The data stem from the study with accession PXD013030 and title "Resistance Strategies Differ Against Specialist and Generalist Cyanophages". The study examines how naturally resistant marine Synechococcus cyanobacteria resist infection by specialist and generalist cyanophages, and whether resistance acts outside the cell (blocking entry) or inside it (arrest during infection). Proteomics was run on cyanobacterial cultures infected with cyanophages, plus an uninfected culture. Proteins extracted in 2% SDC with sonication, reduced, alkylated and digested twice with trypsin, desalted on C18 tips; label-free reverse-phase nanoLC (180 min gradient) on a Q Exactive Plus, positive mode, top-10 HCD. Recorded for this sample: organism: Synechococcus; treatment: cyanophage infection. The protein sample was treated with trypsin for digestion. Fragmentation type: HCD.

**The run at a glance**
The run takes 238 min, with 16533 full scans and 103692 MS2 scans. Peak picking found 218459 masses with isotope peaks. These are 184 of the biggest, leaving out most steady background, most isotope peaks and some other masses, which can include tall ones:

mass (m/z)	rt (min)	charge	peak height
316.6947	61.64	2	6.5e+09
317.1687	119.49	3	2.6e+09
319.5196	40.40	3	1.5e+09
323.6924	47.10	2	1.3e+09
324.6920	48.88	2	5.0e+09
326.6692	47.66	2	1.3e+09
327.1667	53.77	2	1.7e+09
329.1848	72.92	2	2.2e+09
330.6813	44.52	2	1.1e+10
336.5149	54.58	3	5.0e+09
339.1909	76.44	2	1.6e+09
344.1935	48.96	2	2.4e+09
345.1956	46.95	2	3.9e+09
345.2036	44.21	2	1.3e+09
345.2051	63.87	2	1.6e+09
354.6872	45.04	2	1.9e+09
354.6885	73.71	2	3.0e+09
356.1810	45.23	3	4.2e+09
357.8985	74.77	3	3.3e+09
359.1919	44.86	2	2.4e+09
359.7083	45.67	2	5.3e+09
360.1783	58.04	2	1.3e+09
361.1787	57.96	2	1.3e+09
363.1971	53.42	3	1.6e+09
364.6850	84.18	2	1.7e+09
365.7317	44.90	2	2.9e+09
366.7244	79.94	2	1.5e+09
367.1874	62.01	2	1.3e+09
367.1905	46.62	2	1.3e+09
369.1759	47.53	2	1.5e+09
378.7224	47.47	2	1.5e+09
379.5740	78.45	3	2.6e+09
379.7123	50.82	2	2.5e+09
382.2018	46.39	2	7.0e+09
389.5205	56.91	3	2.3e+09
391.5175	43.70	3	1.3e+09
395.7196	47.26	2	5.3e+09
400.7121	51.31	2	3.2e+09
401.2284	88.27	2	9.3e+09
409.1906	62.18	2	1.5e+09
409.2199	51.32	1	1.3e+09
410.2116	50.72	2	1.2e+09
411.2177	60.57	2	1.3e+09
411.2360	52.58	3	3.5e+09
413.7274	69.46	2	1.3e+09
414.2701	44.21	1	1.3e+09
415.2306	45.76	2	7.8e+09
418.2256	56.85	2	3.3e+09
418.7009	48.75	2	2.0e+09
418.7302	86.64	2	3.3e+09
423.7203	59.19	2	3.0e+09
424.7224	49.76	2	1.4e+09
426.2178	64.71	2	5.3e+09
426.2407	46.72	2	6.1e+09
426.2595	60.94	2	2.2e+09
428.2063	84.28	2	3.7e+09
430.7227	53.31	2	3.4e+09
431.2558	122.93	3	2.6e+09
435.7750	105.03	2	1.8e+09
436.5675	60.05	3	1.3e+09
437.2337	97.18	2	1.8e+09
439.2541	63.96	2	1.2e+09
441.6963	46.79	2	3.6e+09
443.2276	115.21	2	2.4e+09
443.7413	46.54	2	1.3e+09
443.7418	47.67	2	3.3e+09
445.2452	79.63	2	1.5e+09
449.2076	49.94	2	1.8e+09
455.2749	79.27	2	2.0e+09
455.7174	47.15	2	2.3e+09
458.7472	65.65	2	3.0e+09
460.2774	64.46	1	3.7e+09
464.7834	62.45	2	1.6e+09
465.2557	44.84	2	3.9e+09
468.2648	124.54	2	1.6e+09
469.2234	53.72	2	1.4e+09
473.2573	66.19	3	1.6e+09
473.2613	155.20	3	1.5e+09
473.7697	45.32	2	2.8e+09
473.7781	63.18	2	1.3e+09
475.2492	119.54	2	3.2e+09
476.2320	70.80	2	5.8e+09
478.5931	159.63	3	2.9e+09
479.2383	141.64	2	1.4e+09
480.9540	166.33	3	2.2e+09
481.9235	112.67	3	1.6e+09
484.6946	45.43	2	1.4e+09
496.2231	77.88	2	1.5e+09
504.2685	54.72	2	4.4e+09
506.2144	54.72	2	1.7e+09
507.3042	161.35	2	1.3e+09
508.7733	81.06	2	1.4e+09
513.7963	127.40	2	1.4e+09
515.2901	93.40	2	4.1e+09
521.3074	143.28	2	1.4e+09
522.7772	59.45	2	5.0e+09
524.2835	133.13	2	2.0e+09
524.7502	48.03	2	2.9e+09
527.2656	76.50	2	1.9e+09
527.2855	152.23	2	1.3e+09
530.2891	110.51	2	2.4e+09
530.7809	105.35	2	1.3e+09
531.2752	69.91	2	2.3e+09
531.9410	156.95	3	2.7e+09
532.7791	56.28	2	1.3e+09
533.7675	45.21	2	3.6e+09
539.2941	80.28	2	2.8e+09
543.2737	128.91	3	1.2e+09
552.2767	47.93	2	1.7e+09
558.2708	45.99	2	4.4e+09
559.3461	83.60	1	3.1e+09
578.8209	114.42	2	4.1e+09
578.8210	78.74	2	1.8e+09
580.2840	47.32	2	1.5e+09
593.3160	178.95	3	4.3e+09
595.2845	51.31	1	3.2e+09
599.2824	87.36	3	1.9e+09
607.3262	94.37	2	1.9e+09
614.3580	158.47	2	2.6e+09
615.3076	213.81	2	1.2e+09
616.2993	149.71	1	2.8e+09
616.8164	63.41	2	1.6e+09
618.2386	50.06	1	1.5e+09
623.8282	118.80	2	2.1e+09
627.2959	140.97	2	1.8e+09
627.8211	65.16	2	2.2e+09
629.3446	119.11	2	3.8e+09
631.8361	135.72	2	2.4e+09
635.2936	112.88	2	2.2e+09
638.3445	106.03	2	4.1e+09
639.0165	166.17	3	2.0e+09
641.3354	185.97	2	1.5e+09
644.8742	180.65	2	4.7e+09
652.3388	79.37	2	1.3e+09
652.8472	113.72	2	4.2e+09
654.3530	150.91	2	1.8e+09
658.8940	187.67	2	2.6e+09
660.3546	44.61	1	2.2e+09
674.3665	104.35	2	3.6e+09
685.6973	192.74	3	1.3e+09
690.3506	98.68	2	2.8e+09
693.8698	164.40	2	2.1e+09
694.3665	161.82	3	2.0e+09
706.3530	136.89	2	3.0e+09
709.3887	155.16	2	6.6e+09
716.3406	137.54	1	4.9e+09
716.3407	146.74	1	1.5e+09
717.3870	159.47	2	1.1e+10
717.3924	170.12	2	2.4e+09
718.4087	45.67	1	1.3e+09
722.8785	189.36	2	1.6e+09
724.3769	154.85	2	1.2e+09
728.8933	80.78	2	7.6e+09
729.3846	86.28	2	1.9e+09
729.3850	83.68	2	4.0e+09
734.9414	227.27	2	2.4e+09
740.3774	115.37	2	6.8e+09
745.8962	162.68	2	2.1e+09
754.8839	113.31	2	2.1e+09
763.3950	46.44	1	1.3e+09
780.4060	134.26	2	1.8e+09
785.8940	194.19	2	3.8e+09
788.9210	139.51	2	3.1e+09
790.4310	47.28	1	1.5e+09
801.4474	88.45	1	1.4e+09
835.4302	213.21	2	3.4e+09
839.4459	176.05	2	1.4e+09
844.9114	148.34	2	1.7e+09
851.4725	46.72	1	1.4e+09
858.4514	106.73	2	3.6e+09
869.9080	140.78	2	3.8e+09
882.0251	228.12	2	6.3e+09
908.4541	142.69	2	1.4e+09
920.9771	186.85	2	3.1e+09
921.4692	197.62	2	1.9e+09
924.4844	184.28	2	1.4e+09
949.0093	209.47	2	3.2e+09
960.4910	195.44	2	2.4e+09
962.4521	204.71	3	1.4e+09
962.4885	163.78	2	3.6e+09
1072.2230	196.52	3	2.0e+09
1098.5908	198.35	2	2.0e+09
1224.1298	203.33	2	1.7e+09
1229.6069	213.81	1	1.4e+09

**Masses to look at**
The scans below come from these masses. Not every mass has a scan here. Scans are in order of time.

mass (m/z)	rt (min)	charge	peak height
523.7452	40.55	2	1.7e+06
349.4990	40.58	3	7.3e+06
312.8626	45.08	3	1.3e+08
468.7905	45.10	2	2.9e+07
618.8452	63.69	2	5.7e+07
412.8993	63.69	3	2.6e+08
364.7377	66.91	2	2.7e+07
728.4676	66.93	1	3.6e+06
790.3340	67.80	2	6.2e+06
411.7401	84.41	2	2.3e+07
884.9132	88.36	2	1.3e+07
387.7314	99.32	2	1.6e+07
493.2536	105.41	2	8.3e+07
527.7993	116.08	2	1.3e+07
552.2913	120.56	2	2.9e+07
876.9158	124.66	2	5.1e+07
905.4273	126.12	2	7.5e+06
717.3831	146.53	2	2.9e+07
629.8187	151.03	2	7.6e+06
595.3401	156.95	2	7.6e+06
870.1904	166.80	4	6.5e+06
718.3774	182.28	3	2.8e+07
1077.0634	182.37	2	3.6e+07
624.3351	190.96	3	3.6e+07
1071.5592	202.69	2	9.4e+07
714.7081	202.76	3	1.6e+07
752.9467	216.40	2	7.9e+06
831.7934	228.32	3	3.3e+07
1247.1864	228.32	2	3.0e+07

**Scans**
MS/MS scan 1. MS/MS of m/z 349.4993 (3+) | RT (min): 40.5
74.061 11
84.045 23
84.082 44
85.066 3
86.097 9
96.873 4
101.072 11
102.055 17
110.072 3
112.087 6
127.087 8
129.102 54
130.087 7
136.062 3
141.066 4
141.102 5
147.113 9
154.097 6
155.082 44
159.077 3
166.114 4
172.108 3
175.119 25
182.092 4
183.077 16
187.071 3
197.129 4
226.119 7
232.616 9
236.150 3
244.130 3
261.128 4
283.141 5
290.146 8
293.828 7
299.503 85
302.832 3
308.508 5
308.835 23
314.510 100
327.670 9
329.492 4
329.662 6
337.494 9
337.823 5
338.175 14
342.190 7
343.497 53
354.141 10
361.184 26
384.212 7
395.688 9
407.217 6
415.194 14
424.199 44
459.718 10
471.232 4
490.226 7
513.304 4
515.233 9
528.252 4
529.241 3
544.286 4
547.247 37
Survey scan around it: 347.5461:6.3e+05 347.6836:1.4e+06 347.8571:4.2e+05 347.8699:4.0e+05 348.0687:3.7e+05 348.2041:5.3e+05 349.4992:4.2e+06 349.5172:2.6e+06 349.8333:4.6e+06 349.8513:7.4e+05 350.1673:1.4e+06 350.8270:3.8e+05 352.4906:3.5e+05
Putative peptide: QAGDKGEADR
Conf.: 99%
Ions assigned:
| m/z | ion |
|---|---|
| 175.119 | y1 |
| 290.146 | y2 |
| 361.184 | y3 |
| 490.226 | y4 |
| 547.247 | y5 |
| 338.175 | y6^2 |
| 395.688 | y7^2 |
| 424.199 | y8^2 |
| 459.718 | y9^2 |
| 529.241 | y5-H2O |
| 329.662 | y6-NH3^2 |
| 415.194 | y8-H2O^2 |
| 182.092 | b2-H2O |
| 183.077 | b2-NH3 |
| 354.141 | b4-H2O |
| 101.072 | a1 |
| 172.108 | a2 |
| 343.497 | precursor-H2O^3 |
| 84.045 | imm(E-H2O) |
| 84.082 | imm(K-NH3) |
| 102.055 | imm(E) |
| 112.087 | imm(R-NH3) |

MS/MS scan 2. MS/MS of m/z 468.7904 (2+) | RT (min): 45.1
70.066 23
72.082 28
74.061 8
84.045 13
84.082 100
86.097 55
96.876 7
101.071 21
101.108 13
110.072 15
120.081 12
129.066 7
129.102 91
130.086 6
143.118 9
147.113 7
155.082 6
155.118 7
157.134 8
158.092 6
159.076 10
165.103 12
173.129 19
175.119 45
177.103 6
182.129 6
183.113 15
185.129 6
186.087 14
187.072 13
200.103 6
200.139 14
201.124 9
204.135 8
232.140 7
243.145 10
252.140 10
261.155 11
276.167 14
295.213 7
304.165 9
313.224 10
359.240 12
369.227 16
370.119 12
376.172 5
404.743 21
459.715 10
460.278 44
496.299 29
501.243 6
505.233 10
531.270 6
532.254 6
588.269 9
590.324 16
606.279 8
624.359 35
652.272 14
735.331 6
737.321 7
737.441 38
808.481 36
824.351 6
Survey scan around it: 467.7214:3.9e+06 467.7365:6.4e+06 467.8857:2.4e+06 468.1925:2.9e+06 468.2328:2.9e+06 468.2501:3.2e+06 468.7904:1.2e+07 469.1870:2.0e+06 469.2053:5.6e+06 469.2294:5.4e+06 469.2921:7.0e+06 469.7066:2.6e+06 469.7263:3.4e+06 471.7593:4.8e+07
Putative peptide: KAIQHALR
Conf.: 99%
Ions assigned:
| m/z | ion |
|---|---|
| 175.119 | y1 |
| 359.240 | y3 |
| 496.299 | y4 |
| 624.359 | y5 |
| 737.441 | y6 |
| 369.227 | y6^2 |
| 808.481 | y7 |
| 404.743 | y7^2 |
| 200.139 | b2 |
| 313.224 | b3 |
| 158.092 | y1-NH3 |
| 182.129 | b2-H2O |
| 183.113 | b2-NH3 |
| 295.213 | b3-H2O |
| 101.108 | a1 |
| 460.278 | precursor-NH3^2 |
| 157.134 | int. AI-CO |
| 185.129 | int. AI |
| 84.045 | imm(Q-NH3) |
| 84.082 | imm(K-NH3) |
| 86.097 | imm(L/I) |
| 101.071 | imm(Q) |
| 110.072 | imm(H) |

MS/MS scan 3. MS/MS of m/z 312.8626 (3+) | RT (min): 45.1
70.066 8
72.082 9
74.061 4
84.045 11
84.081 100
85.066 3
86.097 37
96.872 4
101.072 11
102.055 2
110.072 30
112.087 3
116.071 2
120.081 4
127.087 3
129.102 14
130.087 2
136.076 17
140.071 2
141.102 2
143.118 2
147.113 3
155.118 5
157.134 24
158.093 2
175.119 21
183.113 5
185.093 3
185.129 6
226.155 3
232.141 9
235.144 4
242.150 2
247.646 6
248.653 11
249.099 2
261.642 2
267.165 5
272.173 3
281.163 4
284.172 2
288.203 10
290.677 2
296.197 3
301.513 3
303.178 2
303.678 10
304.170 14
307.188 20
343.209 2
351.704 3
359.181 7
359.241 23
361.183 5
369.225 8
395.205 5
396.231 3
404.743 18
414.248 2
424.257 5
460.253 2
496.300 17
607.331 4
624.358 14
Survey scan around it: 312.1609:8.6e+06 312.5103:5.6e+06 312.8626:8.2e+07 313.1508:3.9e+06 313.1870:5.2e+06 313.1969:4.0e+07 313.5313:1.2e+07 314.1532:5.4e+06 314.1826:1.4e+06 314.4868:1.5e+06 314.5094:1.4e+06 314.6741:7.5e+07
Same neutral mass as scan 2, in a different charge state and at about the same time. Shared peaks include scan 2's y1, y3, y4, y5, y6^2 and y7^2.
Putative peptide: KAIQHALR
Conf.: 99%
Ions assigned:
| m/z | ion |
|---|---|
| 175.119 | y1 |
| 288.203 | y2 |
| 359.241 | y3 |
| 496.300 | y4 |
| 248.653 | y4^2 |
| 624.358 | y5 |
| 369.225 | y6^2 |
| 404.743 | y7^2 |
| 158.093 | y1-NH3 |
| 607.331 | y5-NH3 |
| 304.170 | y5-NH3^2 |
| 396.231 | y7-NH3^2 |
| 183.113 | b2-NH3 |
| 296.197 | b3-NH3 |
| 424.257 | b4-NH3 |
| 281.163 | b5-NH3^2 |
| 307.188 | precursor-NH3^3 |
| 157.134 | int. AI-CO |
| 185.129 | int. AI |
| 242.150 | int. IQ |
| 84.045 | imm(Q-NH3) |
| 84.081 | imm(K-NH3) |
| 86.097 | imm(L/I) |
| 101.072 | imm(Q) |
| 110.072 | imm(H) |
| 112.087 | imm(R-NH3) |

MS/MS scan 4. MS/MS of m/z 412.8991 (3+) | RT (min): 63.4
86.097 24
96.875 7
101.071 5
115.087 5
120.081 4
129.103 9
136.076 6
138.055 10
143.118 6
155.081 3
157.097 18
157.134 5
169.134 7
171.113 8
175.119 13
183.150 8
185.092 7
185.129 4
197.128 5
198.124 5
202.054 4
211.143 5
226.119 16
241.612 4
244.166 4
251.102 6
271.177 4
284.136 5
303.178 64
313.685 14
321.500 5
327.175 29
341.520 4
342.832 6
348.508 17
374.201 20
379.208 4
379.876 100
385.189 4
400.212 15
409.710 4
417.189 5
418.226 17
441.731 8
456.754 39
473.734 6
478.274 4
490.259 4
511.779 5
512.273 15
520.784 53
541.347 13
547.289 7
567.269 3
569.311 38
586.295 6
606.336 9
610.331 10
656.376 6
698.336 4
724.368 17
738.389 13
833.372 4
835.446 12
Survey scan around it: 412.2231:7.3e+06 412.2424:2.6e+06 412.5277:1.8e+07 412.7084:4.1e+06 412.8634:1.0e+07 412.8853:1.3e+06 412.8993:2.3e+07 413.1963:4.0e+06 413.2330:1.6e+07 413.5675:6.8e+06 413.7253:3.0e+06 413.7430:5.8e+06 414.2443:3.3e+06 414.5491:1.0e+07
Putative peptide: VPQLGRPADQR
Conf.: 99%
Ions assigned:
| m/z | ion |
|---|---|
| 175.119 | y1 |
| 303.178 | y2 |
| 586.295 | y5 |
| 400.212 | y7^2 |
| 456.754 | y8^2 |
| 520.784 | y9^2 |
| 569.311 | y10^2 |
| 379.876 | y10^3 |
| 197.128 | b2 |
| 511.779 | y9-H2O^2 |
| 512.273 | y9-NH3^2 |
| 169.134 | a2 |
| 86.097 | imm(L/I) |
| 101.071 | imm(Q) |

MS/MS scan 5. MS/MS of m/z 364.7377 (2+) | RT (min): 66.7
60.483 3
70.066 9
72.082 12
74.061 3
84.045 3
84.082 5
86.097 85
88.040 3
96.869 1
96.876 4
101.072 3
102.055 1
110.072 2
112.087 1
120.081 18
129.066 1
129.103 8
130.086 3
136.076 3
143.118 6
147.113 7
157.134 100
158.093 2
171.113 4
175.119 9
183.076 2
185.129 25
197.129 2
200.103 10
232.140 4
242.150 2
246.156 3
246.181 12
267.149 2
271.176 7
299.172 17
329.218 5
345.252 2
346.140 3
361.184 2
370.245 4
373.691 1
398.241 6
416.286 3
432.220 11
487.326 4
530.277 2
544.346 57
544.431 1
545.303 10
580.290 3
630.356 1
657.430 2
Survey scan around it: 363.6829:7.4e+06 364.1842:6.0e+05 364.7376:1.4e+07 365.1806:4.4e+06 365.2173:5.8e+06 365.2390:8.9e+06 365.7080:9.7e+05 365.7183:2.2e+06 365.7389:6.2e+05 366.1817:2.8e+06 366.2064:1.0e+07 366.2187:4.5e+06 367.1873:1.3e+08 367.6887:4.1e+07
Putative peptide: ALGAAVVK
Conf.: 99%
Ions assigned:
| m/z | ion |
|---|---|
| 147.113 | y1 |
| 246.181 | y2 |
| 345.252 | y3 |
| 416.286 | y4 |
| 487.326 | y5 |
| 544.346 | y6 |
| 657.430 | y7 |
| 329.218 | y7^2 |
| 185.129 | b2 |
| 242.150 | b3 |
| 129.103 | y1-H2O |
| 130.086 | y1-NH3 |
| 157.134 | a2 |
| 101.072 | int. GA-CO |
| 129.066 | int. GA |
| 143.118 | int. LG-CO |
| 171.113 | int. LG |
| 200.103 | int. GAA |
| 299.172 | int. GAAV |
| 72.082 | imm(V) |
| 84.082 | imm(K-NH3) |
| 86.097 | imm(L/I) |

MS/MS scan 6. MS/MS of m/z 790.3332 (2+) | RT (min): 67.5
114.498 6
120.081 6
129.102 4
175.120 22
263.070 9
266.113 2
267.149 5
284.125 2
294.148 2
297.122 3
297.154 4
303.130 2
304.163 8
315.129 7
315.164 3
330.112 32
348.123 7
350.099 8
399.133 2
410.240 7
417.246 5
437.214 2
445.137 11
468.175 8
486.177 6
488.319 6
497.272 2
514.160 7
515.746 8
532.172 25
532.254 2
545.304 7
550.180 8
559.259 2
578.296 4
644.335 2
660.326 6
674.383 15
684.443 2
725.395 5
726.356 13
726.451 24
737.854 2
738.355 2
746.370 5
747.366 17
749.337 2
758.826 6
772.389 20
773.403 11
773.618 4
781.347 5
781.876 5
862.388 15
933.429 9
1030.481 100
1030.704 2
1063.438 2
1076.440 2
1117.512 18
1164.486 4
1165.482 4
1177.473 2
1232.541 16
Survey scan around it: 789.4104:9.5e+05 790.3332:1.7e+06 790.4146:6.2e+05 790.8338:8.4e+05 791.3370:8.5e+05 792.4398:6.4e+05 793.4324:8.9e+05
Putative peptide: EAM[Oxidation]DSPADSDQIER
Conf.: 99%
Ions assigned:
| m/z | ion |
|---|---|
| 175.120 | y1 |
| 304.163 | y2 |
| 417.246 | y3 |
| 545.304 | y4 |
| 660.326 | y5 |
| 747.366 | y6 |
| 862.388 | y7 |
| 933.429 | y8 |
| 1030.481 | y9 |
| 515.746 | y9^2 |
| 1117.512 | y10 |
| 559.259 | y10^2 |
| 1232.541 | y11 |
| 348.123 | b3 |
| 550.180 | b5 |
| 284.125 | b3-CH4SO |
| 330.112 | b3-H2O |
| 445.137 | b4-H2O |
| 532.172 | b5-H2O |
| 263.070 | int. M[Oxidation]D |
| 350.099 | int. M[Oxidation]DS |

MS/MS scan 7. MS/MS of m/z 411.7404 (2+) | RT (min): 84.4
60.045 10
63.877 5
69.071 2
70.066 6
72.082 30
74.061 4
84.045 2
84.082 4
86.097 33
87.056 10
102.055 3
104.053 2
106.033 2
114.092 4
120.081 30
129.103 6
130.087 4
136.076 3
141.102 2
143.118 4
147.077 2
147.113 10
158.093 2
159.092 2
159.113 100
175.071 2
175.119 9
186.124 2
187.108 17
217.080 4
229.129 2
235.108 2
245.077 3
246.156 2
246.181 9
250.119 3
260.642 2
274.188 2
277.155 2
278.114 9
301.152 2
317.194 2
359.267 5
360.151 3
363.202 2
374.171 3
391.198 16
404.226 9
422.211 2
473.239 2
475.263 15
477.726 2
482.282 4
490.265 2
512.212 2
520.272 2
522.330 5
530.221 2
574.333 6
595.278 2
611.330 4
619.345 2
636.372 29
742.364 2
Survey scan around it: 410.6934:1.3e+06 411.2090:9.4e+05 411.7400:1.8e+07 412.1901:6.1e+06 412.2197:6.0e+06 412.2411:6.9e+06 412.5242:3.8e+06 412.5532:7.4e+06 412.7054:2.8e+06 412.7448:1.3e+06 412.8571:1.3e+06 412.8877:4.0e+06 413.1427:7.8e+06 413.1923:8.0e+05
Putative peptide: SVRHPAR
Conf.: 70%
Ions assigned:
| m/z | ion |
|---|---|
| 175.119 | y1 |
| 246.156 | y2 |
| 636.372 | y5 |
| 187.108 | b2 |
| 158.093 | y1-NH3 |
| 229.129 | y2-NH3 |
| 619.345 | y5-NH3 |
| 60.045 | a1 |
| 159.113 | a2 |
| 70.066 | imm(P) |
| 72.082 | imm(V) |

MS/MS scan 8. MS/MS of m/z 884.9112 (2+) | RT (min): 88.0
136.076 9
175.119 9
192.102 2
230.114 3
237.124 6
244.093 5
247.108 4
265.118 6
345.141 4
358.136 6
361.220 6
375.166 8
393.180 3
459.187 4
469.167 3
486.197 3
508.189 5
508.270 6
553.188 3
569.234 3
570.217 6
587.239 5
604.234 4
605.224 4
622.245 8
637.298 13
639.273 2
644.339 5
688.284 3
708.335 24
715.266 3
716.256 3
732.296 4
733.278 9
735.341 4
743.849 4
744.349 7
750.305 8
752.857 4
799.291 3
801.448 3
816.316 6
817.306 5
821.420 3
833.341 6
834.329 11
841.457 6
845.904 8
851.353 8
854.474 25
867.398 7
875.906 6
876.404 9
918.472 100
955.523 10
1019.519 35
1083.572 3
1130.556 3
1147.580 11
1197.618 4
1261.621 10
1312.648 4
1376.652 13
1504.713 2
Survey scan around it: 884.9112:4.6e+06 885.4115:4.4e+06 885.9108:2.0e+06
Putative peptide: YTQDNQTPIAEM[Oxidation]SVR
Conf.: 99%
Ions assigned:
| m/z | ion |
|---|---|
| 175.119 | y1 |
| 361.220 | y3 |
| 637.298 | y5 |
| 708.335 | y6 |
| 821.420 | y7 |
| 918.472 | y8 |
| 1019.519 | y9 |
| 1147.580 | y10 |
| 1261.621 | y11 |
| 1376.652 | y12 |
| 1504.713 | y13 |
| 752.857 | y13^2 |
| 265.118 | b2 |
| 393.180 | b3 |
| 622.245 | b5 |
| 750.305 | b6 |
| 851.353 | b7 |
| 644.339 | y6-CH4SO |
| 854.474 | y8-CH4SO |
| 955.523 | y9-CH4SO |
| 1130.556 | y10-NH3 |
| 1197.618 | y11-CH4SO |
| 1312.648 | y12-CH4SO |
| 743.849 | y13-H2O^2 |
| 744.349 | y13-NH3^2 |
| 247.108 | b2-H2O |
| 375.166 | b3-H2O |
| 604.234 | b5-H2O |
| 605.224 | b5-NH3 |
| 732.296 | b6-H2O |
| 733.278 | b6-NH3 |
| 833.341 | b7-H2O |
| 834.329 | b7-NH3 |
| 237.124 | a2 |
| 875.906 | precursor-H2O^2 |
| 876.404 | precursor-NH3^2 |
| 230.114 | int. TQ |
| 244.093 | int. QD |
| 345.141 | int. TQD |
| 358.136 | int. QDN |
| 459.187 | int. TQDN |
| 486.197 | int. QDNQ |
| 136.076 | imm(Y) |

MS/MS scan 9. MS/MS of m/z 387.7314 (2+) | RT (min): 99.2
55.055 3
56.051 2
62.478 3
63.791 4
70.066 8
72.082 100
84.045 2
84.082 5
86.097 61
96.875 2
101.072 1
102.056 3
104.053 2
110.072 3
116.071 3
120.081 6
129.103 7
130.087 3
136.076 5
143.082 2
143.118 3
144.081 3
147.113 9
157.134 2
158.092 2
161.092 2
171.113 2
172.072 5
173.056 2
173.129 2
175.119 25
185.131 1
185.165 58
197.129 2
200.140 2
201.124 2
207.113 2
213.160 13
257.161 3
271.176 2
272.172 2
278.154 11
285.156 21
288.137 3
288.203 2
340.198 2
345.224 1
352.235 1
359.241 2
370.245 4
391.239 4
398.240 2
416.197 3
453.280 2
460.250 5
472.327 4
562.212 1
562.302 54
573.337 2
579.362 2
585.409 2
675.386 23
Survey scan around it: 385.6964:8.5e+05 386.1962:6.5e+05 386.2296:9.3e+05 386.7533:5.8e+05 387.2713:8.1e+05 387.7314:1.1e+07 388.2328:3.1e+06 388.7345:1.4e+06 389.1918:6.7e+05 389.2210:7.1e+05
Putative peptide: VLGNLMK
Conf.: 95%
Ions assigned:
| m/z | ion |
|---|---|
| 147.113 | y1 |
| 278.154 | y2 |
| 391.239 | y3 |
| 562.302 | y5 |
| 675.386 | y6 |
| 213.160 | b2 |
| 129.103 | y1-H2O |
| 130.087 | y1-NH3 |
| 185.165 | a2 |
| 143.118 | int. LG-CO |
| 171.113 | int. LG |
| 172.072 | int. GN |
| 285.156 | int. LGN |
| 398.240 | int. LGNL |
| 416.197 | int. GNLM |
| 72.082 | imm(V) |
| 84.082 | imm(K-NH3) |
| 86.097 | imm(L/I) |
| 104.053 | imm(M) |

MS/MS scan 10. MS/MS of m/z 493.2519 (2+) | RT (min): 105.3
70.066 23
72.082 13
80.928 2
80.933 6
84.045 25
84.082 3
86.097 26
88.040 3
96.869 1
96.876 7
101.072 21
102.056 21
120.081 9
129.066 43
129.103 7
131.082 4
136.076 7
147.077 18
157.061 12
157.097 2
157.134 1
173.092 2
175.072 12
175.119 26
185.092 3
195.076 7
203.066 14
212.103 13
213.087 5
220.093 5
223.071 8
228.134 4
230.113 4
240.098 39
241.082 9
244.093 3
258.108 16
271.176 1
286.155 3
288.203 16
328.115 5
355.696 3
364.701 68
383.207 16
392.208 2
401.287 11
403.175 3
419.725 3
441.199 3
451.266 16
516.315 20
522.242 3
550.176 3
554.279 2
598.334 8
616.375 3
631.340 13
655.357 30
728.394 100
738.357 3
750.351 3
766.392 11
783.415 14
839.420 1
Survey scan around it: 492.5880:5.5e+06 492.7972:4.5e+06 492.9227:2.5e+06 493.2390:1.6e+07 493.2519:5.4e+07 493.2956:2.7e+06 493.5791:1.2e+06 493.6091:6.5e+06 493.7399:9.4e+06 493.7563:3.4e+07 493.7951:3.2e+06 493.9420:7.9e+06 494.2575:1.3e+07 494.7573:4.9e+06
Putative peptide: EQPDDLLR
Conf.: 99%
Ions assigned:
| m/z | ion |
|---|---|
| 175.119 | y1 |
| 288.203 | y2 |
| 401.287 | y3 |
| 516.315 | y4 |
| 631.340 | y5 |
| 728.394 | y6 |
| 364.701 | y6^2 |
| 258.108 | b2 |
| 271.176 | y2-NH3 |
| 355.696 | y6-H2O^2 |
| 839.420 | y7-NH3 |
| 419.725 | y7-H2O^2 |
| 240.098 | b2-H2O |
| 241.082 | b2-NH3 |
| 102.056 | a1 |
| 230.113 | a2 |
| 185.092 | int. PD-CO |
| 213.087 | int. PD |
| 328.115 | int. PDD |
| 441.199 | int. PDDL |
| 554.279 | int. PDDLL |
| 70.066 | imm(P) |
| 84.045 | imm(E-H2O) |
| 86.097 | imm(L/I) |
| 88.040 | imm(D) |
| 101.072 | imm(Q) |

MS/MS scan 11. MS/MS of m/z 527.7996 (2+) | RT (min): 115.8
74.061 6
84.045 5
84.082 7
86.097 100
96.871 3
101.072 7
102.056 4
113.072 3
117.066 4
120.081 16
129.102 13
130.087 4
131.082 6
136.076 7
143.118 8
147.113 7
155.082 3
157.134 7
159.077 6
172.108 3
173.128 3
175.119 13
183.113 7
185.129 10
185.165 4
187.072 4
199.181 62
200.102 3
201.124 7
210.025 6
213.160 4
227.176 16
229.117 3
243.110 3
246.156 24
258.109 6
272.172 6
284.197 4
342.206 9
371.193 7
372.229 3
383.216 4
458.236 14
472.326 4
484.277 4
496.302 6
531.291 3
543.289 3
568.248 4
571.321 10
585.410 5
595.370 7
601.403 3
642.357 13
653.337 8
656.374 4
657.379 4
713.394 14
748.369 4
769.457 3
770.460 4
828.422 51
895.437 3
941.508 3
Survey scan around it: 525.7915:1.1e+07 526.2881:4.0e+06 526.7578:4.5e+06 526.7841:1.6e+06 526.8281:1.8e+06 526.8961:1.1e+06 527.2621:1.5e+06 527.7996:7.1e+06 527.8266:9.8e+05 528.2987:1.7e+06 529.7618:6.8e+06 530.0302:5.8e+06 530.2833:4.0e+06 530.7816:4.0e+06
Putative peptide: LIDAALPDAR
Conf.: 99%
Ions assigned:
| m/z | ion |
|---|---|
| 175.119 | y1 |
| 246.156 | y2 |
| 458.236 | y4 |
| 571.321 | y5 |
| 642.357 | y6 |
| 713.394 | y7 |
| 828.422 | y8 |
| 941.508 | y9 |
| 227.176 | b2 |
| 342.206 | b3 |
| 484.277 | b5 |
| 199.181 | a2 |
| 157.134 | int. AL-CO |
| 159.077 | int. DA-CO |
| 185.129 | int. AL |
| 187.072 | int. DA |
| 201.124 | int. ID-CO |
| 229.117 | int. ID |
| 258.109 | int. DAA |
| 371.193 | int. IDAA |
| 86.097 | imm(L/I) |

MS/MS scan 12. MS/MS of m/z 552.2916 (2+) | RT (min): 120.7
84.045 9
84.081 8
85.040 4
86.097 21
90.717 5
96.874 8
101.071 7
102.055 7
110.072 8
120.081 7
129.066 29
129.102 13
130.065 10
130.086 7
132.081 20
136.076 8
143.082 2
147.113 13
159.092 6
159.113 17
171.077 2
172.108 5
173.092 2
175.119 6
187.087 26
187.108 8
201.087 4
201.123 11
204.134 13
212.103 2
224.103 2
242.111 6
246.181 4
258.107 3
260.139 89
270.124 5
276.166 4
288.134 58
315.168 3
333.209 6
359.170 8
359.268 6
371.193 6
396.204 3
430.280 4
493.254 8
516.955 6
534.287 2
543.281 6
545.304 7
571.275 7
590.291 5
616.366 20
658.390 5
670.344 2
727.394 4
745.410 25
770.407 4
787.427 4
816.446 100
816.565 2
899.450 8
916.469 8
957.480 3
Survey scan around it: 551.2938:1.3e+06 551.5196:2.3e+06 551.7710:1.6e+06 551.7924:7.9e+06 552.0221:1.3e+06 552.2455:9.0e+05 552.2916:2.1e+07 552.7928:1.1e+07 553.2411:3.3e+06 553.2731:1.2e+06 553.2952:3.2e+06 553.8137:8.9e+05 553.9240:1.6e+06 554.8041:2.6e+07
Putative peptide: TWAEGAELVK
Conf.: 99%
Ions assigned:
| m/z | ion |
|---|---|
| 147.113 | y1 |
| 246.181 | y2 |
| 359.268 | y3 |
| 616.366 | y6 |
| 745.410 | y7 |
| 816.446 | y8 |
| 288.134 | b2 |
| 359.170 | b3 |
| 129.102 | y1-H2O |
| 130.086 | y1-NH3 |
| 727.394 | y7-H2O |
| 493.254 | y9-NH3^2 |
| 270.124 | b2-H2O |
| 260.139 | a2 |
| 543.281 | precursor-H2O^2 |
| 101.071 | int. GA-CO |
| 129.066 | int. GA |
| 173.092 | int. AE-CO |
| 201.087 | int. AE |
| 258.107 | int. AEG |
| 371.193 | int. GAEL |
| 84.045 | imm(E-H2O) |
| 84.081 | imm(K-NH3) |
| 86.097 | imm(L/I) |
| 102.055 | imm(E) |
| 159.092 | imm(W) |

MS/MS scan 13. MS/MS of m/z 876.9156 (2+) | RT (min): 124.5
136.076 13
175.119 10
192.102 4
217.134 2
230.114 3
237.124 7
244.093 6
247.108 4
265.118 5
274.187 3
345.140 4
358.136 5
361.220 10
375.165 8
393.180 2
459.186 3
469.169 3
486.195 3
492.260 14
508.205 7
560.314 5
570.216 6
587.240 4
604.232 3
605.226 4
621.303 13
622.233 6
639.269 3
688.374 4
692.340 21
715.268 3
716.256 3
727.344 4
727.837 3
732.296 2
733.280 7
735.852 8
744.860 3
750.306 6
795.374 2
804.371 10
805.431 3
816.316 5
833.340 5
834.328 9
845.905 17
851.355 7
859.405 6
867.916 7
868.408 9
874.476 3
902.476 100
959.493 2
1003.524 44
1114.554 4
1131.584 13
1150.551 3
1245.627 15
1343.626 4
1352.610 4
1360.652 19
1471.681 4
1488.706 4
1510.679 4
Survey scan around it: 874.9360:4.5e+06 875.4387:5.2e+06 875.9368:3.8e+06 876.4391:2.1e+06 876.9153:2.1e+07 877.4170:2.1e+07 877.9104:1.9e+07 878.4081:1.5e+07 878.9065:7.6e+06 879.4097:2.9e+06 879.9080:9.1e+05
Relative to scan 8, the neutral mass is about 15.99 Da lighter. Recurring here: that scan's b2, b3, b6, b7, y1 and y3. Shifted by that mass: that scan's y5 to 621.303, y6 to 692.340, y7 to 805.431, y8 to 902.476, y9 to 1003.524.
Putative peptide: YTQDNQTPIAEMSVR
Conf.: 99%
Ions assigned:
| m/z | ion |
|---|---|
| 175.119 | y1 |
| 274.187 | y2 |
| 361.220 | y3 |
| 492.260 | y4 |
| 621.303 | y5 |
| 692.340 | y6 |
| 805.431 | y7 |
| 902.476 | y8 |
| 1003.524 | y9 |
| 1131.584 | y10 |
| 1245.627 | y11 |
| 1360.652 | y12 |
| 1488.706 | y13 |
| 744.860 | y13^2 |
| 265.118 | b2 |
| 393.180 | b3 |
| 508.205 | b4 |
| 750.306 | b6 |
| 851.355 | b7 |
| 1114.554 | y10-NH3 |
| 1343.626 | y12-NH3 |
| 1471.681 | y13-NH3 |
| 735.852 | y13-H2O^2 |
| 247.108 | b2-H2O |
| 375.165 | b3-H2O |
| 604.232 | b5-H2O |
| 605.226 | b5-NH3 |
| 732.296 | b6-H2O |
| 733.280 | b6-NH3 |
| 833.340 | b7-H2O |
| 834.328 | b7-NH3 |
| 237.124 | a2 |
| 867.916 | precursor-H2O^2 |
| 868.408 | precursor-NH3^2 |
| 230.114 | int. TQ |
| 244.093 | int. QD |
| 345.140 | int. TQD |
| 358.136 | int. QDN |
| 459.186 | int. TQDN |
| 486.195 | int. QDNQ |
| 136.076 | imm(Y) |
Likely co-fragmented peptide: FPSASDM[Oxidation]ESVQGSIQR (2+, m/z 877.91): y5 560.314, y6 688.374, y8 874.476, y10 1150.551, y12 1352.610, y14 1510.679

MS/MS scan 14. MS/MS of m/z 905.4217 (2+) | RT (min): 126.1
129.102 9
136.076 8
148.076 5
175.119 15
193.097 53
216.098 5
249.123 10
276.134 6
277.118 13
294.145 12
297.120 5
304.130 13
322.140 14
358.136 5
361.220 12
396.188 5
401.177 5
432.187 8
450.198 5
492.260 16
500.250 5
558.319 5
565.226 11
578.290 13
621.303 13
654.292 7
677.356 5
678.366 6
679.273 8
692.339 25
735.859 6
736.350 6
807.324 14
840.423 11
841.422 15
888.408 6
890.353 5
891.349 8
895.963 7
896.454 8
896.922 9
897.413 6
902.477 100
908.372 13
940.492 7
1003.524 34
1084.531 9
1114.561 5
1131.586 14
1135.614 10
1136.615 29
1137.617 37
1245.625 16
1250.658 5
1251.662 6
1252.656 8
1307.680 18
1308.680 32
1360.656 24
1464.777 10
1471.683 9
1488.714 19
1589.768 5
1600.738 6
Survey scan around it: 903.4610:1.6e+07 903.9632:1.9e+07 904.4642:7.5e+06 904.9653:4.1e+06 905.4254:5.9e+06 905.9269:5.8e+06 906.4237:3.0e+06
Relative to scan 13, this peptide measures about 57.01 Da heavier. Recurring here: scan 13's y5, y6, y8, y9, y10, y11, y12 and y13. Shifted by that mass: scan 13's b2 to 322.140, b3 to 450.198, b4 to 565.226, b6 to 807.324, b7 to 908.372.
Putative peptide: [Carbamidomethyl]-YTQDNQTPIAEMSVR
Conf.: 85%
Ions assigned:
| m/z | ion |
|---|---|
| 175.119 | y1 |
| 361.220 | y3 |
| 492.260 | y4 |
| 621.303 | y5 |
| 692.339 | y6 |
| 902.477 | y8 |
| 1003.524 | y9 |
| 1131.586 | y10 |
| 1245.625 | y11 |
| 1360.656 | y12 |
| 1488.714 | y13 |
| 1589.768 | y14 |
| 322.140 | b2 |
| 450.198 | b3 |
| 565.226 | b4 |
| 679.273 | b5 |
| 807.324 | b6 |
| 908.372 | b7 |
| 1114.561 | y10-NH3 |
| 1471.683 | y13-NH3 |
| 735.859 | y13-H2O^2 |
| 736.350 | y13-NH3^2 |
| 304.130 | b2-H2O |
| 432.187 | b3-H2O |
| 891.349 | b7-NH3 |
| 193.097 | a1 |
| 294.145 | a2 |
| 358.136 | int. QDN |
| 136.076 | imm(Y) |

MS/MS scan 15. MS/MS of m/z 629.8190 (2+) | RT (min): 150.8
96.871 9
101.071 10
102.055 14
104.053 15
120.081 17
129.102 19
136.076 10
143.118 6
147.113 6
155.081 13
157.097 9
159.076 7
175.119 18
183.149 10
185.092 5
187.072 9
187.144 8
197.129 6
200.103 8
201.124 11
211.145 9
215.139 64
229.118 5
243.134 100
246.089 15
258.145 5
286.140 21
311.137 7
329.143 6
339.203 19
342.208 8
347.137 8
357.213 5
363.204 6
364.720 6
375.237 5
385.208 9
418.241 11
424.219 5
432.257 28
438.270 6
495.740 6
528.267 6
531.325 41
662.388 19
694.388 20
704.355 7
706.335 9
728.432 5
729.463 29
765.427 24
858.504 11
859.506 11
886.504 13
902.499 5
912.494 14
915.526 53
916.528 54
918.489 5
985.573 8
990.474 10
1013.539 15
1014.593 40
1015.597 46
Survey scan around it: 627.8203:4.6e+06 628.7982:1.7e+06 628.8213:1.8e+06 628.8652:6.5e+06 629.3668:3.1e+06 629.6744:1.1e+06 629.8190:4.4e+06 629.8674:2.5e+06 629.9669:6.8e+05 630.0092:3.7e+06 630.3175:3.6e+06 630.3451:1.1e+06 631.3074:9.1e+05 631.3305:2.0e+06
Putative peptide: MNTFAYIGSVR
Conf.: 99%
Ions assigned:
| m/z | ion |
|---|---|
| 175.119 | y1 |
| 418.241 | y4 |
| 531.325 | y5 |
| 694.388 | y6 |
| 765.427 | y7 |
| 912.494 | y8 |
| 1013.539 | y9 |
| 246.089 | b2 |
| 347.137 | b3 |
| 258.145 | int. IGS |
| 357.213 | int. IGSV |
| 104.053 | imm(M) |
| 120.081 | imm(F) |
| 136.076 | imm(Y) |
Likely co-fragmented peptide: LEVGEVVVGTVR (2+, m/z 628.87): b2 243.134, y3 375.237, y4 432.257, b5 528.267, y7 729.463, y8 858.504, y9 915.526, y10 1014.593

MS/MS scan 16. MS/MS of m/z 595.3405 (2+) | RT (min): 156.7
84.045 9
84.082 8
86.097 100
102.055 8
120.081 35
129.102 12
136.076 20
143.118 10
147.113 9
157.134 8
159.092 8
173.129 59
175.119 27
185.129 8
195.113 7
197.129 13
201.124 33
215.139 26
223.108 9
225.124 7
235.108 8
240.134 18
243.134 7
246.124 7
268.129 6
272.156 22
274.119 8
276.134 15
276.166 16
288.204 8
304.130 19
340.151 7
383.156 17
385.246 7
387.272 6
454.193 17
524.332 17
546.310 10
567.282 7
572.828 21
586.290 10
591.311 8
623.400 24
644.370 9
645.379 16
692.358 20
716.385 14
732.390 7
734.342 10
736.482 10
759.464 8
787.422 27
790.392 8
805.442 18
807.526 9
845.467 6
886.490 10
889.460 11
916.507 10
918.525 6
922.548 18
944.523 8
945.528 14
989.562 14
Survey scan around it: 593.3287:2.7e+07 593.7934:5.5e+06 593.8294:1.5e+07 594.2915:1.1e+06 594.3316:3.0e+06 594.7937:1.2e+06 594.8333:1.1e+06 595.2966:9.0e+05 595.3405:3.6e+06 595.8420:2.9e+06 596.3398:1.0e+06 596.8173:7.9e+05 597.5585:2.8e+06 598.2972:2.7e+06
Putative peptide: SIALLTISDTR
Conf.: 90%
Ions assigned:
| m/z | ion |
|---|---|
| 175.119 | y1 |
| 276.166 | y2 |
| 591.311 | y5 |
| 692.358 | y6 |
| 805.442 | y7 |
| 918.525 | y8 |
| 989.562 | y9 |
| 201.124 | b2 |
| 385.246 | b4 |
| 173.129 | a2 |
| 86.097 | imm(L/I) |

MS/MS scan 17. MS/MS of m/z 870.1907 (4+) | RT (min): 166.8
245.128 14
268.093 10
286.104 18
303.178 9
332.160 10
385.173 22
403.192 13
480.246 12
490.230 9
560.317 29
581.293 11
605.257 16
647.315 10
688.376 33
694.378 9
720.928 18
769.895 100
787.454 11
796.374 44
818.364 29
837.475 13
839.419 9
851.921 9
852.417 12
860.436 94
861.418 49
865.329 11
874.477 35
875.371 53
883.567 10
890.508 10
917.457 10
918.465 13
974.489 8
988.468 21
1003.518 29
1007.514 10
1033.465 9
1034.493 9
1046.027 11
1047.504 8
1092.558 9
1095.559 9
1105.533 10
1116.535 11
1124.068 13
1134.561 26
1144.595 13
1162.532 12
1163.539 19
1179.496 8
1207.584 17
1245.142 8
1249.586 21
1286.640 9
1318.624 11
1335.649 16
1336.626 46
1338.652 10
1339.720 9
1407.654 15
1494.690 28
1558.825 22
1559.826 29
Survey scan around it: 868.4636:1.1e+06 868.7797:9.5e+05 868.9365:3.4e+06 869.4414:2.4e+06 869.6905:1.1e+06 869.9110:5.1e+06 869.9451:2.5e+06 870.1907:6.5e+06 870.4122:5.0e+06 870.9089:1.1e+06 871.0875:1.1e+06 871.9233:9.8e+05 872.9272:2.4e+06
Putative peptide: LLRPDDYSALKDSTSGNLSGVGLQLGPSEQSDR selected as M+2
Conf.: 90%
Ions assigned:
| m/z | ion |
|---|---|
| 818.364 | y7 |
| 875.371 | y8 |
| 988.468 | y9 |
| 1116.535 | y10 |
| 1286.640 | y12 |
| 839.419 | y25^3 |
| 1144.595 | b10 |
| 694.378 | b12^2 |
| 860.436 | b16^2 |
| 917.457 | b17^2 |
| 1046.027 | b20^2 |
| 1095.559 | b21^2 |
| 1124.068 | b22^2 |
| 851.921 | b16-NH3^2 |
| 852.417 | b16-NH3^2 13C |

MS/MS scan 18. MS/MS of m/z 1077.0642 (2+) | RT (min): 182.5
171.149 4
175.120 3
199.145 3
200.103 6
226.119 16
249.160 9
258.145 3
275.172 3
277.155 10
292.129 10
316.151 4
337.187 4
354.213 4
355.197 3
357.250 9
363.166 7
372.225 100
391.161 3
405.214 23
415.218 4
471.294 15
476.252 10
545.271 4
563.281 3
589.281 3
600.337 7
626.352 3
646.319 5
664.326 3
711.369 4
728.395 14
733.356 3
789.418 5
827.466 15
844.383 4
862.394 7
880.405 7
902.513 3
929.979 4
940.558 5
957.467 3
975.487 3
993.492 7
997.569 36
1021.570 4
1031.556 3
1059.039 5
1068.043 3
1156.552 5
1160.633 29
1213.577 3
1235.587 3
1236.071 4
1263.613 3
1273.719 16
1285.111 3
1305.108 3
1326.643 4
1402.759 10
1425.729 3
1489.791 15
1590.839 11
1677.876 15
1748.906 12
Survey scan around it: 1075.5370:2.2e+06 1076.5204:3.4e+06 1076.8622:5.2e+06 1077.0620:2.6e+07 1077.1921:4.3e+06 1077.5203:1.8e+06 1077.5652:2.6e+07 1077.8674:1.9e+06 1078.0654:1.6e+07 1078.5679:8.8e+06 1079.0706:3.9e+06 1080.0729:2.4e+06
Putative peptide: IYQASTSELYGLVQEVPQK
Conf.: 99%
Ions assigned:
| m/z | ion |
|---|---|
| 275.172 | y2 |
| 372.225 | y3 |
| 471.294 | y4 |
| 600.337 | y5 |
| 728.395 | y6 |
| 827.466 | y7 |
| 997.569 | y9 |
| 1160.633 | y10 |
| 1273.719 | y11 |
| 1402.759 | y12 |
| 1489.791 | y13 |
| 1590.839 | y14 |
| 1677.876 | y15 |
| 1748.906 | y16 |
| 277.155 | b2 |
| 405.214 | b3 |
| 476.252 | b4 |
| 563.281 | b5 |
| 664.326 | b6 |
| 880.405 | b8 |
| 993.492 | b9 |
| 1156.552 | b10 |
| 1213.577 | b11 |
| 1425.729 | b13 |
| 258.145 | y2-NH3 |
| 354.213 | y3-H2O |
| 355.197 | y3-NH3 |
| 711.369 | y6-NH3 |
| 929.979 | y17-H2O^2 |
| 545.271 | b5-H2O |
| 646.319 | b6-H2O |
| 733.356 | b7-H2O |
| 862.394 | b8-H2O |
| 975.487 | b9-H2O |
| 249.160 | a2 |
| 200.103 | int. QA |
| 226.119 | int. PQ |
| 292.129 | int. YQ |
| 363.166 | int. YQA |

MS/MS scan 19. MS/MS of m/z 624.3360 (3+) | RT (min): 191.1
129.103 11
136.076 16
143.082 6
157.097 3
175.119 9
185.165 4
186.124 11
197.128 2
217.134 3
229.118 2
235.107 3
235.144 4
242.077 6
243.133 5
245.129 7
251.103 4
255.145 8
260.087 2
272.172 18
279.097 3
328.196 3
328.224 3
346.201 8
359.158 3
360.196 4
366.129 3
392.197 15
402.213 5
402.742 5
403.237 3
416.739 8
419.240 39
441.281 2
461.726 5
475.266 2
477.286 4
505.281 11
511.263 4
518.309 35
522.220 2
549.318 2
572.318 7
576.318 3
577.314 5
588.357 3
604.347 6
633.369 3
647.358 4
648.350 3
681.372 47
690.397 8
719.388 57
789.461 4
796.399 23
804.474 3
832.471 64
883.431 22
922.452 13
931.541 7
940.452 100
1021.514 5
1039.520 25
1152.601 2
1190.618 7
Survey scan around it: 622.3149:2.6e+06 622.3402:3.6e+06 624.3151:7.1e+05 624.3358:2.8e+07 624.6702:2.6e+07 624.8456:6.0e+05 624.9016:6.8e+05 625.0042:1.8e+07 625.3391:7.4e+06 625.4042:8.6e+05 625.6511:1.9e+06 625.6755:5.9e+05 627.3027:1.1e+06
Putative peptide: AAGKPFFLVGSDYVFPR
Conf.: 99%
Ions assigned:
| m/z | ion |
|---|---|
| 175.119 | y1 |
| 272.172 | y2 |
| 419.240 | y3 |
| 518.309 | y4 |
| 681.372 | y5 |
| 796.399 | y6 |
| 883.431 | y7 |
| 940.452 | y8 |
| 1039.520 | y9 |
| 1152.601 | y10 |
| 143.082 | b2 |
| 328.196 | b4 |
| 572.318 | b6 |
| 719.388 | b7 |
| 360.196 | b7^2 |
| 832.471 | b8 |
| 416.739 | b8^2 |
| 931.541 | b9 |
| 1190.618 | b12 |
| 255.145 | y2-NH3 |
| 402.213 | y3-NH3 |
| 461.726 | y8-H2O^2 |
| 1021.514 | y9-H2O |
| 511.263 | y9-H2O^2 |
| 804.474 | a8 |
| 129.103 | int. VG-CO |
| 157.097 | int. VG |
| 186.124 | int. GK |
| 217.134 | int. PF-CO |
| 242.077 | int. GSD-H2O |
| 245.129 | int. PF |
| 251.103 | int. DY-CO |
| 260.087 | int. GSD |
| 279.097 | int. DY |
| 359.158 | int. VGSD |
| 366.129 | int. SDY |
| 392.197 | int. PFF |
| 505.281 | int. PFFL |
| 604.347 | int. PFFLV |
| 136.076 | imm(Y) |

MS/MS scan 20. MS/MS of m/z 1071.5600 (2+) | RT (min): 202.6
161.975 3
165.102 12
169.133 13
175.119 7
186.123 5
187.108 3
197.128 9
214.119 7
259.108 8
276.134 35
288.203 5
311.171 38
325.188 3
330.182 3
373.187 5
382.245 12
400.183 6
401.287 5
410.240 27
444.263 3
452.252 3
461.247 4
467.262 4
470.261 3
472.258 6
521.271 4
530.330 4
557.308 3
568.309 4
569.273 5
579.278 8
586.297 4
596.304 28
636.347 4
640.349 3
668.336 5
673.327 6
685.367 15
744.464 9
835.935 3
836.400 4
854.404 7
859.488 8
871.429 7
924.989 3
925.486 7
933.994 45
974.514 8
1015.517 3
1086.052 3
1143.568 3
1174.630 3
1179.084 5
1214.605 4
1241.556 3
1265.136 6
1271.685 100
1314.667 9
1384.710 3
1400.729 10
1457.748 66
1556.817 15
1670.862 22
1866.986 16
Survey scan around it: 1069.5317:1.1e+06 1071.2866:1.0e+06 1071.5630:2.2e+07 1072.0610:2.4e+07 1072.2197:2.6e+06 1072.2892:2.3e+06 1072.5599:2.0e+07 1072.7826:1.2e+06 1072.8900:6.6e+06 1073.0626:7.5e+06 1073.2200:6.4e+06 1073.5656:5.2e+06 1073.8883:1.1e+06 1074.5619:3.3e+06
Putative peptide: FQPVNVGEPSIDDTIEILR
Conf.: 99%
Ions assigned:
| m/z | ion |
|---|---|
| 175.119 | y1 |
| 288.203 | y2 |
| 401.287 | y3 |
| 530.330 | y4 |
| 744.464 | y6 |
| 859.488 | y7 |
| 974.514 | y8 |
| 1174.630 | y10 |
| 1271.685 | y11 |
| 636.347 | y11^2 |
| 1400.729 | y12 |
| 1457.748 | y13 |
| 1556.817 | y14 |
| 1670.862 | y15 |
| 835.935 | y15^2 |
| 1866.986 | y17 |
| 933.994 | y17^2 |
| 276.134 | b2 |
| 373.187 | b3 |
| 472.258 | b4 |
| 586.297 | b5 |
| 685.367 | b6 |
| 871.429 | b8 |
| 924.989 | y17-H2O^2 |
| 925.486 | y17-NH3^2 |
| 259.108 | b2-NH3 |
| 569.273 | b5-NH3 |
| 668.336 | b6-NH3 |
| 854.404 | b8-NH3 |
| 444.263 | a4 |
| 169.133 | int. PV-CO |
| 186.123 | int. VN-CO |
| 197.128 | int. PV |
| 214.119 | int. VN |
| 311.171 | int. PVN |
| 325.188 | int. QPV |
| 400.183 | int. NVGE |
| 410.240 | int. PVNV |
| 467.262 | int. PVNVG |
| 596.304 | int. PVNVGE |

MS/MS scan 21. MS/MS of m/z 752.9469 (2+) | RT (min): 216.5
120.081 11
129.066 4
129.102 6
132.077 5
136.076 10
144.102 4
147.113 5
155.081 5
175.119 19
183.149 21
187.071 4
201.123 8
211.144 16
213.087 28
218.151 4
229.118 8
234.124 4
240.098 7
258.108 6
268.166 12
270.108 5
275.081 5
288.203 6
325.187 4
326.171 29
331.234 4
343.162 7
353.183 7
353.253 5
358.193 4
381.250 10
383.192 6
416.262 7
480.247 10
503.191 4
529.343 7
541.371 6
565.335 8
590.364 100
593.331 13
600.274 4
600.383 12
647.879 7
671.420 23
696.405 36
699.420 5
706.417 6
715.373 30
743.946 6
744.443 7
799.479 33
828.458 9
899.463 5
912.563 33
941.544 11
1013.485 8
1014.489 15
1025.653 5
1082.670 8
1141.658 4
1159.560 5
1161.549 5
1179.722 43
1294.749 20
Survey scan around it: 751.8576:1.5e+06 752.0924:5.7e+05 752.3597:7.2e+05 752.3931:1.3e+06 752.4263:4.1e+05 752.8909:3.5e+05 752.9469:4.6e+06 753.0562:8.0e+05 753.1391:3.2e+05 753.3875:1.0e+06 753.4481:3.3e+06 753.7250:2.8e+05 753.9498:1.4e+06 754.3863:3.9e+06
Putative peptide: LPDPGLLQAALQLR
Conf.: 99%
Ions assigned:
| m/z | ion |
|---|---|
| 175.119 | y1 |
| 288.203 | y2 |
| 416.262 | y3 |
| 529.343 | y4 |
| 600.383 | y5 |
| 671.420 | y6 |
| 799.479 | y7 |
| 912.563 | y8 |
| 1025.653 | y9 |
| 1082.670 | y10 |
| 1179.722 | y11 |
| 590.364 | y11^2 |
| 1294.749 | y12 |
| 647.879 | y12^2 |
| 696.405 | y13^2 |
| 211.144 | b2 |
| 326.171 | b3 |
| 480.247 | b5 |
| 593.331 | b6 |
| 706.417 | b7 |
| 183.149 | a2 |
| 565.335 | a6 |
| 743.946 | precursor-H2O^2 |
| 155.081 | int. PG |
| 213.087 | int. PD |
| 268.166 | int. PGL |
| 270.108 | int. DPG |
| 381.250 | int. PGLL |
| 383.192 | int. DPGL |
| 744.443 | precursor-H2O^2 13C |

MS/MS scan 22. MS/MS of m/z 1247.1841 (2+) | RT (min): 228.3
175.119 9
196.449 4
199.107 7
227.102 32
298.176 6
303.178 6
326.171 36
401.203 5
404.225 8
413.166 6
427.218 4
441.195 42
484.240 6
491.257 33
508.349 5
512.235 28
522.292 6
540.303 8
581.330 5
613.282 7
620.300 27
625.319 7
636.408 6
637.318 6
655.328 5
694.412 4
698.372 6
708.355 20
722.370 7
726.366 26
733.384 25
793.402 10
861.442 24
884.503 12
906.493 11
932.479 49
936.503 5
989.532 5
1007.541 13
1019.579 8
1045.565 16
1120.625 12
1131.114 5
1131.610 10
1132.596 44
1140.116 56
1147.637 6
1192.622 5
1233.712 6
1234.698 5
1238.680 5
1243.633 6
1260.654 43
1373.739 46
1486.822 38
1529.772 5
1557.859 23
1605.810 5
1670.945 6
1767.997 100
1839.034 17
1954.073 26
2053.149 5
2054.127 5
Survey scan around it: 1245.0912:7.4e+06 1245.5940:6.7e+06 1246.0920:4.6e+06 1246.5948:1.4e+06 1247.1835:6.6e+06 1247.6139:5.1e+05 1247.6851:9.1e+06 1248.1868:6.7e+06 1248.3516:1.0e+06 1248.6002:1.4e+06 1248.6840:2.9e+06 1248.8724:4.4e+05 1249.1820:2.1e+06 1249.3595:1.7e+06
Putative peptide: LTPEVDAPLALLQSIAQLESTQR
Conf.: 99%
Ions assigned:
| m/z | ion |
|---|---|
| 175.119 | y1 |
| 303.178 | y2 |
| 404.225 | y3 |
| 491.257 | y4 |
| 620.300 | y5 |
| 733.384 | y6 |
| 861.442 | y7 |
| 932.479 | y8 |
| 1045.565 | y9 |
| 1132.596 | y10 |
| 1260.654 | y11 |
| 1373.739 | y12 |
| 1486.822 | y13 |
| 1557.859 | y14 |
| 1670.945 | y15 |
| 1767.997 | y16 |
| 884.503 | y16^2 |
| 1839.034 | y17 |
| 1954.073 | y18 |
| 1140.116 | y21^2 |
| 540.303 | b5 |
| 655.328 | b6 |
| 726.366 | b7 |
| 936.503 | b9 |
| 1007.541 | b10 |
| 1120.625 | b11 |
| 1233.712 | b12 |
| 1243.633 | y11-NH3 |
| 1131.114 | y21-H2O^2 |
| 1131.610 | y21-NH3^2 |
| 522.292 | b5-H2O |
| 637.318 | b6-H2O |
| 708.355 | b7-H2O |
| 989.532 | b10-H2O |
| 698.372 | a7 |
| 199.107 | int. TP |
| 227.102 | int. PE |
| 326.171 | int. PEV |
| 427.218 | int. TPEV |
| 441.195 | int. PEVD |
| 508.349 | int. PLALL |
| 512.235 | int. PEVDA |
| 636.408 | int. PLALLQ |

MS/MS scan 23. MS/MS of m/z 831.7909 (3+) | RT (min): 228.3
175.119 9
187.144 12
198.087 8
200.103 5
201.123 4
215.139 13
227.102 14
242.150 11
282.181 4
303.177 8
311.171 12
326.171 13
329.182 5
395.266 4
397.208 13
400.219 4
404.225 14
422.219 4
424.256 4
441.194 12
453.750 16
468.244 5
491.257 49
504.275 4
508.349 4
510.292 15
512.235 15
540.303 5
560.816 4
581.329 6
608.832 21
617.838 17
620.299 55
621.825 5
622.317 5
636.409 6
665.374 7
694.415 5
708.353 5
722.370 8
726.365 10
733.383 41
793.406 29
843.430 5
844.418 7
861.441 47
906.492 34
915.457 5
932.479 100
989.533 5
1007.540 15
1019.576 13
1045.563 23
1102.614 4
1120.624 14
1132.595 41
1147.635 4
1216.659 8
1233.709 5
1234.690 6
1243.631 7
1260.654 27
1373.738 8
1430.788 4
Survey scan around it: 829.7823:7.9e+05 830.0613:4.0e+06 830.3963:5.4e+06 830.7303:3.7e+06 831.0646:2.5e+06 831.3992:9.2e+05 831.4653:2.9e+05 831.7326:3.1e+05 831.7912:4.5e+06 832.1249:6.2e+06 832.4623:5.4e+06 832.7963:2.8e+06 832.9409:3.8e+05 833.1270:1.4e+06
Same neutral mass as scan 22, in a different charge state and at about the same time. The peaks in common include scan 22's y5, y6, y7, y8, y9, y10, y11 and y12.
Putative peptide: LTPEVDAPLALLQSIAQLESTQR
Conf.: 99%
Ions assigned:
| m/z | ion |
|---|---|
| 175.119 | y1 |
| 303.177 | y2 |
| 404.225 | y3 |
| 491.257 | y4 |
| 620.299 | y5 |
| 733.383 | y6 |
| 861.441 | y7 |
| 932.479 | y8 |
| 1045.563 | y9 |
| 1132.595 | y10 |
| 1260.654 | y11 |
| 1373.738 | y12 |
| 215.139 | b2 |
| 540.303 | b5 |
| 726.365 | b7 |
| 1007.540 | b10 |
| 1120.624 | b11 |
| 1233.709 | b12 |
| 843.430 | y7-H2O |
| 844.418 | y7-NH3 |
| 422.219 | y7-H2O^2 |
| 915.457 | y8-NH3 |
| 1243.631 | y11-NH3 |
| 621.825 | y11-H2O^2 |
| 622.317 | y11-NH3^2 |
| 708.353 | b7-H2O |
| 989.533 | b10-H2O |
| 1102.614 | b11-H2O |
| 1430.788 | b14-H2O |
| 187.144 | a2 |
| 200.103 | int. AQ |
| 201.123 | int. SI |
| 227.102 | int. PE |
| 242.150 | int. LQ |
| 282.181 | int. APL |
| 311.171 | int. LQS-H2O |
| 326.171 | int. PEV |
| 329.182 | int. LQS |
| 395.266 | int. PLAL |
| 397.208 | int. DAPL |
| 400.219 | int. QSIA |
| 508.349 | int. PLALL |
| 512.235 | int. PEVDA |
| 636.409 | int. PLALLQ |

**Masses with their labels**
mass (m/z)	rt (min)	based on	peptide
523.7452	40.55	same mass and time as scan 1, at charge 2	QAGDKGEADR
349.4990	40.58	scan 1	QAGDKGEADR
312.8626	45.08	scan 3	KAIQHALR
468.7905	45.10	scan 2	KAIQHALR
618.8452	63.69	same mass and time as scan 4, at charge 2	VPQLGRPADQR
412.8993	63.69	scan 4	VPQLGRPADQR
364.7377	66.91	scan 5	ALGAAVVK
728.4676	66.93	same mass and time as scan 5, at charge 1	ALGAAVVK
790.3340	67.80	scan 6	EAM[Oxidation]DSPADSDQIER
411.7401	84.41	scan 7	SVRHPAR (uncertain)
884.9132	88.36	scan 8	YTQDNQTPIAEM[Oxidation]SVR
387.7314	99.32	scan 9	VLGNLMK
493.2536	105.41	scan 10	EQPDDLLR
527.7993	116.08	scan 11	LIDAALPDAR
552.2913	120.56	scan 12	TWAEGAELVK
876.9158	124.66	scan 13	YTQDNQTPIAEMSVR
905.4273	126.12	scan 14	[Carbamidomethyl]-YTQDNQTPIAEMSVR
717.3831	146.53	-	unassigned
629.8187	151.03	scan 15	MNTFAYIGSVR
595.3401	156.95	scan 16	SIALLTISDTR
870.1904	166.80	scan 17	LLRPDDYSALKDSTSGNLSGVGLQLGPSEQSDR selected as M+2
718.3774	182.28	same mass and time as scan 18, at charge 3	IYQASTSELYGLVQEVPQK
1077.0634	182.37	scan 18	IYQASTSELYGLVQEVPQK
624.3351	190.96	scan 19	AAGKPFFLVGSDYVFPR
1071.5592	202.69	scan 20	FQPVNVGEPSIDDTIEILR
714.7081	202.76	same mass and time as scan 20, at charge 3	FQPVNVGEPSIDDTIEILR
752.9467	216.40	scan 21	LPDPGLLQAALQLR
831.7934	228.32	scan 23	LTPEVDAPLALLQSIAQLESTQR
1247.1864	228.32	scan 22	LTPEVDAPLALLQSIAQLESTQR